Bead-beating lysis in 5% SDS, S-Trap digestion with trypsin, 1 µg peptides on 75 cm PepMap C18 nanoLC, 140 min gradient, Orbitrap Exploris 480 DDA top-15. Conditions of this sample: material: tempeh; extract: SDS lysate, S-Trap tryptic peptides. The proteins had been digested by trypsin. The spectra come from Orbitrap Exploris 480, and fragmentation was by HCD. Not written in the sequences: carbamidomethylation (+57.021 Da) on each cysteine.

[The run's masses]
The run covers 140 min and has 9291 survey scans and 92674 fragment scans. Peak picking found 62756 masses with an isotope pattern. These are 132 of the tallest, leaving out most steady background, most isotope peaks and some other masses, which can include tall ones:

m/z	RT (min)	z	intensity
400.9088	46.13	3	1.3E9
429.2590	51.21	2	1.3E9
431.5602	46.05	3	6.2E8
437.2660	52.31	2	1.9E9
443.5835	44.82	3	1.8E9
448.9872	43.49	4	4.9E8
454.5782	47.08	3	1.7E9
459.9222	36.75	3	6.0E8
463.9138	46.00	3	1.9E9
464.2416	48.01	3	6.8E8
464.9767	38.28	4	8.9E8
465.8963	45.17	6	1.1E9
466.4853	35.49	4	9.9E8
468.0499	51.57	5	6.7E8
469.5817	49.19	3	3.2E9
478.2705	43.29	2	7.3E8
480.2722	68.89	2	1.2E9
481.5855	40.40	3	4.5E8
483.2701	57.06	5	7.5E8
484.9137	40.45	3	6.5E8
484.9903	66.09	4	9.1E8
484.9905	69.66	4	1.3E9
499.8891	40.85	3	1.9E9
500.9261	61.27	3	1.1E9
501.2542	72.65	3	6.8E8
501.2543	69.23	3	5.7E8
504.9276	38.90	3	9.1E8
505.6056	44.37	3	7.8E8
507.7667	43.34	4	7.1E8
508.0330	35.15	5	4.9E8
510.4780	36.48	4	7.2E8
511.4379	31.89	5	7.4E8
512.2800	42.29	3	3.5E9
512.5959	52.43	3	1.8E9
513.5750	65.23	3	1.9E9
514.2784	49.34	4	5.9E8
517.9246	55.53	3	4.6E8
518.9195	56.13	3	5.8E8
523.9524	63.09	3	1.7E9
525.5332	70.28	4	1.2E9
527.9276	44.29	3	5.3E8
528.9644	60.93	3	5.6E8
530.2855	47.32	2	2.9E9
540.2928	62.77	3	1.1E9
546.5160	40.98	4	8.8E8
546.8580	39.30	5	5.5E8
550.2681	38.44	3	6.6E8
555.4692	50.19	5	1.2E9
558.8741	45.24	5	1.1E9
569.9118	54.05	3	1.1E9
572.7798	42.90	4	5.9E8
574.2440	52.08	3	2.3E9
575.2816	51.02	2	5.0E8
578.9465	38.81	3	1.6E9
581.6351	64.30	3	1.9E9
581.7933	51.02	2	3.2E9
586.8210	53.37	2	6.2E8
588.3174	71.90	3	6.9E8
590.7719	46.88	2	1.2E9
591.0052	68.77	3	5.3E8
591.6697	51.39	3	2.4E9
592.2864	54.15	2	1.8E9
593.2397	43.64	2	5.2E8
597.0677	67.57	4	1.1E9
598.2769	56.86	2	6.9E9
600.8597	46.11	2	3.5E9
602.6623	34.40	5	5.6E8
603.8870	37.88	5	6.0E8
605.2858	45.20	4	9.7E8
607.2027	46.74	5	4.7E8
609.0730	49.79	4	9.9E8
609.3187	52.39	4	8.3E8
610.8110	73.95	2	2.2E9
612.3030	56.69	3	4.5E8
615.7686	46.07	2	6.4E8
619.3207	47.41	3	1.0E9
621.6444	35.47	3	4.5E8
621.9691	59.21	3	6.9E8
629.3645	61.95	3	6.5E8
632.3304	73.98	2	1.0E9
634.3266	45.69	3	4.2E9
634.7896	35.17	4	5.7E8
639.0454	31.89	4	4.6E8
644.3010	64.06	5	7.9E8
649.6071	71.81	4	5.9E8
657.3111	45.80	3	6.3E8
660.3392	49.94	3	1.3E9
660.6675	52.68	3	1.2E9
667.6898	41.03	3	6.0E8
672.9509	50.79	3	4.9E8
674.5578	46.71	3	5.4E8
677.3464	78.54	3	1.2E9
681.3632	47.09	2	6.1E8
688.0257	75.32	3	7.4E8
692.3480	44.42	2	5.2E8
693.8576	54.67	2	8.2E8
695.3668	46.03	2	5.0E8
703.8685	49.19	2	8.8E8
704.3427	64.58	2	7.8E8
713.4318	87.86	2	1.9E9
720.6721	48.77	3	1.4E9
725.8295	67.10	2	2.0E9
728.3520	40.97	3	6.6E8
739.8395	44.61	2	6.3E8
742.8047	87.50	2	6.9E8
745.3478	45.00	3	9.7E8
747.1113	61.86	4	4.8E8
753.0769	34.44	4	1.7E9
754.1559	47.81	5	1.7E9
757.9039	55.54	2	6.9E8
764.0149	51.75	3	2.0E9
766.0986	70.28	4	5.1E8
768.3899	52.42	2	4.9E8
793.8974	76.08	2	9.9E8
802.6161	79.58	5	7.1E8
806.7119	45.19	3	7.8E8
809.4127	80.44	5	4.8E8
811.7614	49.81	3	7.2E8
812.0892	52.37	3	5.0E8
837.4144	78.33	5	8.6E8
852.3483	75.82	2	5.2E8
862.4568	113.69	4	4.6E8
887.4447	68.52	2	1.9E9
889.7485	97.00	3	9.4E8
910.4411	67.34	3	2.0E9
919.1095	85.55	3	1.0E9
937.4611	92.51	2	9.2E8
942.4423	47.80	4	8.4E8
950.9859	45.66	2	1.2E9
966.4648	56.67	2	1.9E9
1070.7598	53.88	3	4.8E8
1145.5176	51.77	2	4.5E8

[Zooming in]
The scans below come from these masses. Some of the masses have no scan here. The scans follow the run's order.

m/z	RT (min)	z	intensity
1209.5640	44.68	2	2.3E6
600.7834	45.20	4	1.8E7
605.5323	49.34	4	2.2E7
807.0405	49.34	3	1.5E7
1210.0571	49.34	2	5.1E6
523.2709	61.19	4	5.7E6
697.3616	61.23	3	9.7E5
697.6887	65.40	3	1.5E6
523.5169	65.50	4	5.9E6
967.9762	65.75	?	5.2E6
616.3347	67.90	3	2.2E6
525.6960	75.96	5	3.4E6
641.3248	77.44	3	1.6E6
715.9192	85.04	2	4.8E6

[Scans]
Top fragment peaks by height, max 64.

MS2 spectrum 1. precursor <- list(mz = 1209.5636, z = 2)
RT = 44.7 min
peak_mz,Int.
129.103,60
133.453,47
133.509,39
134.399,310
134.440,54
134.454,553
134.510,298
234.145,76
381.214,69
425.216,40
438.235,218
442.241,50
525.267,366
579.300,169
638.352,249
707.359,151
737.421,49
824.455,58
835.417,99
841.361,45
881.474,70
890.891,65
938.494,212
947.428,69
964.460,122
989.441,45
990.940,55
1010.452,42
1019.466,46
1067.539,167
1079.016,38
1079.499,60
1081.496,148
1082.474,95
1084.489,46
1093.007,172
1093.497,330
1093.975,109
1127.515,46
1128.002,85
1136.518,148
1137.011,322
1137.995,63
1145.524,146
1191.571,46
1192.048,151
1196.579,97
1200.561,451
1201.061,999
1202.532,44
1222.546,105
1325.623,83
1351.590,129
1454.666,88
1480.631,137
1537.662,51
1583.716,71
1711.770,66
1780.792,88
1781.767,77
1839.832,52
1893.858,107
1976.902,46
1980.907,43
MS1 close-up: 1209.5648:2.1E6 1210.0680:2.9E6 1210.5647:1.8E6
Peptide: KQGQHQQEEEEEGGSVLSGFSK (high)
Identified fragments: y1-H2O (129.103); y2 (234.145); y3 (381.214); b4-NH3 (425.216); y4 (438.235); b4 (442.241); y5 (525.267); b5 (579.300); y6 (638.352); b6 (707.359); y7 (737.421); y8 (824.455); b7 (835.417); b15++ (841.361); y9 (881.474); b16++ (890.891); y10 (938.494); b17++ (947.428); b8 (964.460); b18++ (990.940); b19-H2O++ (1010.452); b19++ (1019.466); y11 (1067.539); y20++ (1081.496); b20-NH3++ (1084.489); b9 (1093.497); b21-H2O++ (1127.515); b21-NH3++ (1128.002); b21++ (1136.518); y21-NH3++ (1137.011); y21++ (1145.524); y12 (1196.579); prec-H2O++ (1200.561); prec-NH3++ (1201.061); b10 (1222.546); y13 (1325.623); b11 (1351.590); y14 (1454.666); b12 (1480.631); b13 (1537.662); y15 (1583.716); y16 (1711.770); y17 (1839.832); b17 (1893.858); y18 (1976.902); b18 (1980.907)

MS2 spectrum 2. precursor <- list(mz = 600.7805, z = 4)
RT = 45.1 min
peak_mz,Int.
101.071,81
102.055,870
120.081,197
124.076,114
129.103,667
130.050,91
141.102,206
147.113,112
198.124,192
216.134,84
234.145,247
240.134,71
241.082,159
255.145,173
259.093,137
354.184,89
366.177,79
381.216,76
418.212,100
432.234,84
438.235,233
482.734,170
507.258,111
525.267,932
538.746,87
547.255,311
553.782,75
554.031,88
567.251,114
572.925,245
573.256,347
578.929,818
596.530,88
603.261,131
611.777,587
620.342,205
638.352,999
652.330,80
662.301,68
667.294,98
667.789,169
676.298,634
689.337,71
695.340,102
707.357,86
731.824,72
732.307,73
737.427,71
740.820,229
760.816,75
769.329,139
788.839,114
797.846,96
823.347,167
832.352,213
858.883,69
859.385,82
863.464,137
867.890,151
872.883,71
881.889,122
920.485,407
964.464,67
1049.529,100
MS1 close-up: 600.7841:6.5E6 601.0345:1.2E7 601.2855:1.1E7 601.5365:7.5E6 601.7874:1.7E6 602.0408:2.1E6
Relative to scan 1, this peptide measures about 18.02 Da lighter. The peaks in common include that scan's b6, b8, y2, y3, y4, y5, y6 and y7. Moved by the same mass, divided by the ion's charge: scan 1's b15++ to 832.352, b16++ to 881.889, y9 to 863.464, y10 to 920.485, y11 to 1049.529.
Peptide: KQGQHQQEEEEEGGS[-18.0106]VLSGFSK (fairly high)
Identified fragments: imm(Q) (101.071); imm(E) (102.055); b2-H2O++ (120.081); y1-H2O (129.103); y1 (147.113); y2-H2O (216.134); y2 (234.145); b2-NH3 (240.134); internal-EE-H2O (241.082); internal-EE (259.093); b6++ (354.184); y3 (381.216); b7++ (418.212); y9++ (432.234); y4 (438.235); b8++ (482.734); y5-H2O (507.258); y5 (525.267); b9-NH3++ (538.746); b9++ (547.255); prec-NH3++++ (596.530); b10-NH3++ (603.261); b10++ (611.777); y6-H2O (620.342); y6 (638.352); b11-H2O++ (667.294); b11-NH3++ (667.789); b11++ (676.298); b6 (707.357); b12-NH3++ (732.307); y7 (737.427); b12++ (740.820); b13-NH3++ (760.816); b13++ (769.329); b14-H2O++ (788.839); b14++ (797.846); b15-H2O++ (823.347); b15++ (832.352); y9 (863.464); b16-H2O++ (872.883); b16++ (881.889); y10 (920.485); b8 (964.464); y11 (1049.529)

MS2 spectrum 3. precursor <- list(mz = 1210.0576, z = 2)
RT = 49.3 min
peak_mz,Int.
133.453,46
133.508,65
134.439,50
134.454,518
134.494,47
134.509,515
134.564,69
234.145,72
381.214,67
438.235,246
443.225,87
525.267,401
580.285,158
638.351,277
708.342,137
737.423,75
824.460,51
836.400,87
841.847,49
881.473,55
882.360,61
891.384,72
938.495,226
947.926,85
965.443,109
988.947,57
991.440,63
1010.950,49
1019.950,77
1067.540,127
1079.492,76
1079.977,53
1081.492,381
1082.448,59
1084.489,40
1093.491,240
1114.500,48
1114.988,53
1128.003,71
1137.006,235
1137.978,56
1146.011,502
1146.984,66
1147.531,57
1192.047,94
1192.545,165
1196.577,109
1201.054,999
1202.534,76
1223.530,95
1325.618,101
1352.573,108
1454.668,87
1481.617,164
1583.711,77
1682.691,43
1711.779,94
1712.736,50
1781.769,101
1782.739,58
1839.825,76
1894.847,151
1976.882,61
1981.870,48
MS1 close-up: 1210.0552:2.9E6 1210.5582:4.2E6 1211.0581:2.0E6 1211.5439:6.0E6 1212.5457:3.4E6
Relative to scan 1, the neutral mass is about 0.99 Da heavier. Shared peaks include that scan's y12, y13, y14, y15, y16, y17, y18 and y20++. Moved by the same mass: that scan's b4 to 443.225, b5 to 580.285, b6 to 708.342, b7 to 836.400, b8 to 965.443.
Peptide: KQ[+0.9840]GQHQQEEEEEGGSVLSGFSK (fairly high)
Identified fragments: y2 (234.145); y3 (381.214); y4 (438.235); b4 (443.225); y5 (525.267); b5 (580.285); y6 (638.351); b6 (708.342); y7 (737.423); y8 (824.460); b7 (836.400); b15++ (841.847); y9 (881.473); b16++ (891.384); y10 (938.495); b17++ (947.926); b8 (965.443); y18++ (988.947); b18++ (991.440); b19-H2O++ (1010.950); b19++ (1019.950); y11 (1067.540); y20++ (1081.492); b20-H2O++ (1084.489); b20++ (1093.491); b21-H2O++ (1128.003); b21++ (1137.006); y21++ (1146.011); y12 (1196.577); prec-H2O++ (1201.054); b10 (1223.530); y13 (1325.618); b11 (1352.573); y14 (1454.668); b12 (1481.617); y15 (1583.711); b15 (1682.691); y16 (1711.779); b16 (1781.769); y17 (1839.825); b17 (1894.847); y18 (1976.882); b18 (1981.870)

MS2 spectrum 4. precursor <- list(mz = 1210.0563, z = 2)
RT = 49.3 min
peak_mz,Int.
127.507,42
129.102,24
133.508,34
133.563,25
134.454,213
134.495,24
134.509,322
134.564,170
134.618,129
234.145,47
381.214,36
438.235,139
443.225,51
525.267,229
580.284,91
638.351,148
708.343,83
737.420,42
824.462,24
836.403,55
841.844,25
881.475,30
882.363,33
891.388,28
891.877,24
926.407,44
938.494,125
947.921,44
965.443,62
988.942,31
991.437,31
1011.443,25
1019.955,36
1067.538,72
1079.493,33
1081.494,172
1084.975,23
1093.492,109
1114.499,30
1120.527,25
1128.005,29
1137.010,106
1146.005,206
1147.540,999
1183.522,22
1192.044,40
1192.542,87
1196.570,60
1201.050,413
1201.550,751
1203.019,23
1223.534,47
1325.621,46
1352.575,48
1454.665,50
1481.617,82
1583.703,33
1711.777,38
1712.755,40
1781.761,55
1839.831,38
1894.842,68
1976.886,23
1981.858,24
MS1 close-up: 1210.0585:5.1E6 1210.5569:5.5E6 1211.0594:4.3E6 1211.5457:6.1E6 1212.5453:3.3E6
Same precursor as scan 3 and at about the same time. Shared peaks include scan 3's y14, y15, y16, y17, y18, y18++, y20++ and y21++.
Peptide: KQ[+0.9840]GQHQQEEEEEGGSVLSGFSK (fairly high); alternatively KQGQ[+0.9840]HQQEEEEEGGSVLSGFSK (very low)
Identified fragments (first sequence): y1-H2O (129.102); y2 (234.145); y3 (381.214); y4 (438.235); b4 (443.225); y5 (525.267); b5 (580.284); y6 (638.351); b6 (708.343); y7 (737.420); y8 (824.462); b7 (836.403); b15++ (841.844); y9 (881.475); b16++ (891.388); y10 (938.494); b17++ (947.921); b8 (965.443); y18++ (988.942); b18++ (991.437); b19-NH3++ (1011.443); b19++ (1019.955); y11 (1067.538); y20++ (1081.494); b20-NH3++ (1084.975); b20++ (1093.492); b21-H2O++ (1128.005); b21++ (1137.010); y21++ (1146.005); y12 (1196.570); prec-H2O++ (1201.050); prec-NH3++ (1201.550); b10 (1223.534); y13 (1325.621); b11 (1352.575); y14 (1454.665); b12 (1481.617); y15 (1583.703); y16 (1711.777); b16 (1781.761); y17 (1839.831); b17 (1894.842); y18 (1976.886); b18 (1981.858)

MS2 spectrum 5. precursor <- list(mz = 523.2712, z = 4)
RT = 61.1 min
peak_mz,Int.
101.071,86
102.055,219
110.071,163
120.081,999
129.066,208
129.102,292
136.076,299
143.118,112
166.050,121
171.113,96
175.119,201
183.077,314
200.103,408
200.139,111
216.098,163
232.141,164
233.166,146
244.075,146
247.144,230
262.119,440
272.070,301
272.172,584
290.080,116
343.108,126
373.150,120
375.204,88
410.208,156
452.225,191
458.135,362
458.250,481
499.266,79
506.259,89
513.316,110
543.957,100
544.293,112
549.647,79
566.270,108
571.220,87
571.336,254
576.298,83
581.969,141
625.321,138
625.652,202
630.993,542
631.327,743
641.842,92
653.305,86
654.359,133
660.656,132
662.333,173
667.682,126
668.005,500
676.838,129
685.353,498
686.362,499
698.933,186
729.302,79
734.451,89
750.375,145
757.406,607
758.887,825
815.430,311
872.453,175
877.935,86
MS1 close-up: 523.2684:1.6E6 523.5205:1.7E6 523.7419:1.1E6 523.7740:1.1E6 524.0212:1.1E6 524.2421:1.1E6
Peptide: AQFNIFSKRPTFSNGYGR (high)
Identified fragments: imm(Q) (101.071); imm(F) (120.081); imm(Y) (136.076); y1 (175.119); b2-NH3 (183.077); b2 (200.103); y2 (232.141); internal-FNI (375.204); y4 (452.225); y13+++ (506.259); y14+++ (543.957); y14+++ M+1 (544.293); y5 (566.270); y15+++ (581.969); y16+++ (630.993); y16+++ M+1 (631.327); y11++ (641.842); y6 (653.305); y12-NH3++ (676.838); y12++ (685.353); y13-NH3++ (750.375); y13++ (758.887); y14++ (815.430); y15++ (872.453)

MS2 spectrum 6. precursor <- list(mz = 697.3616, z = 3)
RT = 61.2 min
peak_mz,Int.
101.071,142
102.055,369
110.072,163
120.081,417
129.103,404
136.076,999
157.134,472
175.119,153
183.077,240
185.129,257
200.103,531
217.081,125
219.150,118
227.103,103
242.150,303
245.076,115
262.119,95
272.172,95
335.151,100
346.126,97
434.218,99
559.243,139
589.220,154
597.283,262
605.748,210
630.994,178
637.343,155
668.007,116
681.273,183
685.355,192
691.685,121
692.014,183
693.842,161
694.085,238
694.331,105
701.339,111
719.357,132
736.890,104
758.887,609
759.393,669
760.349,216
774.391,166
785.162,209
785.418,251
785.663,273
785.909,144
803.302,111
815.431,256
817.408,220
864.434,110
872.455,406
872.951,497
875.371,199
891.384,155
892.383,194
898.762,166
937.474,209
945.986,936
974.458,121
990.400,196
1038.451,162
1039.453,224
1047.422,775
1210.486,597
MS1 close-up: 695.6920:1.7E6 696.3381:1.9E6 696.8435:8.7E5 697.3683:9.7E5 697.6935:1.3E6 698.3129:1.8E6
Same neutral mass as scan 5, in a different charge state and at about the same time. Recurring here: that scan's b2, y1, y12++, y13++, y14++, y15++ and y16+++.
Peptide: AQFNIFSKRPTFSNGYGR (fairly high)
Identified fragments: imm(Q) (101.071); imm(F) (120.081); imm(Y) (136.076); y1 (175.119); b2-NH3 (183.077); b2 (200.103); y16+++ (630.994); b11-NH3++ (637.343); y12++ (685.355); prec-NH3+++ (691.685); prec-NH3+++ M+1 (692.014); y13++ (758.887); y13++ M+1 (759.393); y14++ (815.431); y15++ (872.455); y15++ M+1 (872.951); y16-NH3++ (937.474); y16++ (945.986)
Likely also present: ALYGDDYYVCR (2+), giving b2 (185.129); y2 (335.151); y3 (434.218); y4 (597.283); y5 (760.349); y6 (875.371); y7 (990.400); y8 (1047.422); y9 (1210.486)

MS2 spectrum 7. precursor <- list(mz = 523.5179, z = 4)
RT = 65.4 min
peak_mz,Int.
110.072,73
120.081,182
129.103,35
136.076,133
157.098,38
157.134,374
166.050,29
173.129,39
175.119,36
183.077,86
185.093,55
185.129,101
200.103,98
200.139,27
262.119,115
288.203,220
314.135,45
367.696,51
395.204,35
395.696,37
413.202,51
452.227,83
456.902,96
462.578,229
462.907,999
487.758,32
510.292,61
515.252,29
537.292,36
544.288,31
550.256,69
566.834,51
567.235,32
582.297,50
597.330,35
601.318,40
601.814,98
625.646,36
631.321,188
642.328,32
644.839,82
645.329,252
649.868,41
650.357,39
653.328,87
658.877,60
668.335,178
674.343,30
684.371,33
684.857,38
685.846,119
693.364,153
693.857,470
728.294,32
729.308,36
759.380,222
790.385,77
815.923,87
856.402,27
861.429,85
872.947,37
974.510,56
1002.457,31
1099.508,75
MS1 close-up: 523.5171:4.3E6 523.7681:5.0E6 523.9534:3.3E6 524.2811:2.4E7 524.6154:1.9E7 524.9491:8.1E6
Relative to scan 6, the neutral mass is about 0.98 Da heavier. Recurring here: scan 6's b2 and y1. Shifted by that mass, divided by the ion's charge: scan 6's y12++ to 685.846, y13++ to 759.380, y14++ to 815.923, y15++ to 872.947, y16+++ to 631.321.
Peptide: AQFNIFSKRPTFSN[+0.9840]GYGR (fairly high)
Identified fragments: imm(F) (120.081); imm(Y) (136.076); y1 (175.119); b2-NH3 (183.077); b2 (200.103); y3 (395.204); y4 (452.227); y14+++ (544.288); y15+++ (582.297); y16+++ (631.321); y11++ (642.328); y12++ (685.846); y13++ (759.380); b7-H2O (790.385); y14++ (815.923); y15++ (872.947)

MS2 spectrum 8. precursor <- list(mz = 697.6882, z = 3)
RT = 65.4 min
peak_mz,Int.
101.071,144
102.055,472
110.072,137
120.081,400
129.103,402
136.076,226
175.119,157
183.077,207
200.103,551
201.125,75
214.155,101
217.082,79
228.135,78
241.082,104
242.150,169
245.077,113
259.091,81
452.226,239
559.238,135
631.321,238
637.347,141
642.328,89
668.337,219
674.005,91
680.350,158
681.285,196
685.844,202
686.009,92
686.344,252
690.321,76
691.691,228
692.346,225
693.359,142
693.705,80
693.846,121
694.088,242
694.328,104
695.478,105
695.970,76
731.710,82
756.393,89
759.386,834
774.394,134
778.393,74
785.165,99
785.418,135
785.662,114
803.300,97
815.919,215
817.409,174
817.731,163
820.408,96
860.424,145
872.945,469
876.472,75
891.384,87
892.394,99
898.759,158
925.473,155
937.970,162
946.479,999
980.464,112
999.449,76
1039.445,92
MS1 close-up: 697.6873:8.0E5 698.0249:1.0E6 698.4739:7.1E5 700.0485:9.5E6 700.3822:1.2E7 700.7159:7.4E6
Same neutral mass as scan 7, in a different charge state and at about the same time. Recurring here: scan 7's y1, y4, y11++, y12++, y13++, y14++, y15++ and y16+++.
Peptide: AQFNIFSKRPTFSN[+0.9840]GYGR (fairly high)
Identified fragments: imm(Q) (101.071); imm(F) (120.081); imm(Y) (136.076); y1 (175.119); b2-NH3 (183.077); b2 (200.103); internal-NI (228.135); y4 (452.226); y16+++ (631.321); b11-NH3++ (637.347); y11++ (642.328); y17+++ (674.005); y12++ (685.844); y12++ M+1 (686.344); prec-H2O+++ (691.691); y13++ (759.386); y14++ (815.919); b14++ (820.408); y15++ (872.945); y16-NH3++ (937.970); y16++ (946.479); y9 (999.449)

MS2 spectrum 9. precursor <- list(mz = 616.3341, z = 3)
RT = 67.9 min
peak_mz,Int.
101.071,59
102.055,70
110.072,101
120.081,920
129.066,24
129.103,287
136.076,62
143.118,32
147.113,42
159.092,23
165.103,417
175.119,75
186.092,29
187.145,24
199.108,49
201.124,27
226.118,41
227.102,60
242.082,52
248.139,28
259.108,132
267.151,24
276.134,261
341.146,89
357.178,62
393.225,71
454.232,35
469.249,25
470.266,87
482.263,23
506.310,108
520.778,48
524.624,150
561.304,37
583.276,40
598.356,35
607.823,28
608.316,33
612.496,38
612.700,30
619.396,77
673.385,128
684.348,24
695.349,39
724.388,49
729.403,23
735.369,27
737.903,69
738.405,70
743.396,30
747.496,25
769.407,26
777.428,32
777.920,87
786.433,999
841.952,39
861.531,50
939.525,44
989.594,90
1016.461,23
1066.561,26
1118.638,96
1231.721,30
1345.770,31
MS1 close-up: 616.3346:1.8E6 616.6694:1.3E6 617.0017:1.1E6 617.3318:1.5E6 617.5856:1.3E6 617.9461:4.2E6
Peptide: FQPENLEQNKIIFAR (high)
Identified fragments: imm(Q) (101.071); imm(E) (102.055); imm(F) (120.081); y1 (175.119); internal-PE-CO (199.108); internal-QP (226.118); internal-PE (227.102); a2 (248.139); b2-NH3 (259.108); b2 (276.134); internal-PEN (341.146); internal-ENL (357.178); y3 (393.225); internal-PENL (454.232); y4 (506.310); y13+++ (524.624); internal-PENLE (583.276); y5 (619.396); y11++ (673.385); y12-NH3++ (729.403); y12++ (737.903); y12++ M+1 (738.405); y6 (747.496); y13-H2O++ (777.428); y13-NH3++ (777.920); y13++ (786.433); y14-NH3++ (841.952); y7 (861.531); y8 (989.594); y9 (1118.638); y10 (1231.721); y11 (1345.770)

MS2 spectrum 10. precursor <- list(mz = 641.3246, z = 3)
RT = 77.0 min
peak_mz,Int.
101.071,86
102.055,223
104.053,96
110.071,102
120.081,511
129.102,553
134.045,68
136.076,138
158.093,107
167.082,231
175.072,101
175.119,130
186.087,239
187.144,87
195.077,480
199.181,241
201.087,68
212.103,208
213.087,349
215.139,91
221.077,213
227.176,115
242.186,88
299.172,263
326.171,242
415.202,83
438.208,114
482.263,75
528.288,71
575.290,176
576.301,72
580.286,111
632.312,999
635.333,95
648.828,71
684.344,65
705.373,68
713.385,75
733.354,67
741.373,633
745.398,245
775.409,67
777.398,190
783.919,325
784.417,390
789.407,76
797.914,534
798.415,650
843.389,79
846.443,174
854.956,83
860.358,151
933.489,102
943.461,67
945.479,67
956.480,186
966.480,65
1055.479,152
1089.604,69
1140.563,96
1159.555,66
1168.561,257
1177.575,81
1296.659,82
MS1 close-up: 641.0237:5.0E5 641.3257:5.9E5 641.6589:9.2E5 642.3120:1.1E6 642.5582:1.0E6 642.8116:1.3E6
Peptide: PNPKVFFDMTIGGQSAGR (fairly high)
Identified fragments: imm(Q) (101.071); imm(M) (104.053); imm(F) (120.081); y1-NH3 (158.093); y1 (175.119); b2-NH3 (195.077); b2 (212.103); y6 (575.290); b10-H2O++ (580.286); y7 (632.312); y8 (745.398); y9 (846.443); b8 (945.479); b10-H2O (1159.555); b10 (1177.575)

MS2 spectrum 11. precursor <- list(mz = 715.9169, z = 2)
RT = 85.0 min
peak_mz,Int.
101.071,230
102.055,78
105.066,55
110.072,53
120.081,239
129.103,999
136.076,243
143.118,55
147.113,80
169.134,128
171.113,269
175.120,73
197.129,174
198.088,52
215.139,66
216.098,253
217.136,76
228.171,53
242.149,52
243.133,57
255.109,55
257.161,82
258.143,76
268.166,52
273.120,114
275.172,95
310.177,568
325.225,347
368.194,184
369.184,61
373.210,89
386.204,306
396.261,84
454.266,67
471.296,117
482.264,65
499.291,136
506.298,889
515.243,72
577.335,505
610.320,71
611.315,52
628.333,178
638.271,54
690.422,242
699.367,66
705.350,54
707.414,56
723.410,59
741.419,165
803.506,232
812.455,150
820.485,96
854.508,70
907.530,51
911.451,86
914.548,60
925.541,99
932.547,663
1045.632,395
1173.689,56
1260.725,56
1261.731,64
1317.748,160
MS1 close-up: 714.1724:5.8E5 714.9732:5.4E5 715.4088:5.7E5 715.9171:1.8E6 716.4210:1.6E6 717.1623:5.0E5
Peptide: LGSQIEILAPVKY (high)
Identified fragments: imm(Q) (101.071); imm(E) (102.055); imm(Y) (136.076); a2 (143.118); internal-PV-CO (169.134); b2 (171.113); internal-PV (197.129); internal-SQ-H2O (198.088); internal-IE-CO (215.139); internal-SQ (216.098); internal-VK (228.171); internal-QI (242.149); internal-IE (243.133); internal-GSQ-H2O (255.109); b3 (258.143); internal-APV (268.166); internal-GSQ (273.120); y2 (310.177); internal-PVK (325.225); b4-H2O (368.194); b4-NH3 (369.184); b4 (386.204); internal-APVK (396.261); a5 (471.296); b5-NH3 (482.264); b5 (499.291); y4 (506.298); y5 (577.335); b6-H2O (610.320); b6 (628.333); y6 (690.422); prec-NH3++ (707.414); b7-H2O (723.410); b7 (741.419); y7 (803.506); b8 (854.508); b9-H2O (907.530); y8-H2O (914.548); b9 (925.541); y8 (932.547); y9 (1045.632); y10 (1173.689); y11 (1260.725); y11 M+1 (1261.731); y12 (1317.748)

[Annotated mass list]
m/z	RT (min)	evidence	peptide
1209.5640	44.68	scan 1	KQGQHQQEEEEEGGSVLSGFSK
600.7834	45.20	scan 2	KQGQHQQEEEEEGGS[-18.0106]VLSGFSK
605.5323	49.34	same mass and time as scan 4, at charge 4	KQ[+0.9840]GQHQQEEEEEGGSVLSGFSK (site uncertain)
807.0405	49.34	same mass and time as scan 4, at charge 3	KQ[+0.9840]GQHQQEEEEEGGSVLSGFSK (site uncertain)
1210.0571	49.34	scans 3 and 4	KQ[+0.9840]GQHQQEEEEEGGSVLSGFSK
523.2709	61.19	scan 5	AQFNIFSKRPTFSNGYGR
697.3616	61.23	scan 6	AQFNIFSKRPTFSNGYGR
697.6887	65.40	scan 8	AQFNIFSKRPTFSN[+0.9840]GYGR
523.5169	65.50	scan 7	AQFNIFSKRPTFSN[+0.9840]GYGR
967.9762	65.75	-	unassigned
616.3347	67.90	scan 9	FQPENLEQNKIIFAR
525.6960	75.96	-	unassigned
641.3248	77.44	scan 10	PNPKVFFDMTIGGQSAGR
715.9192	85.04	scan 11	LGSQIEILAPVKY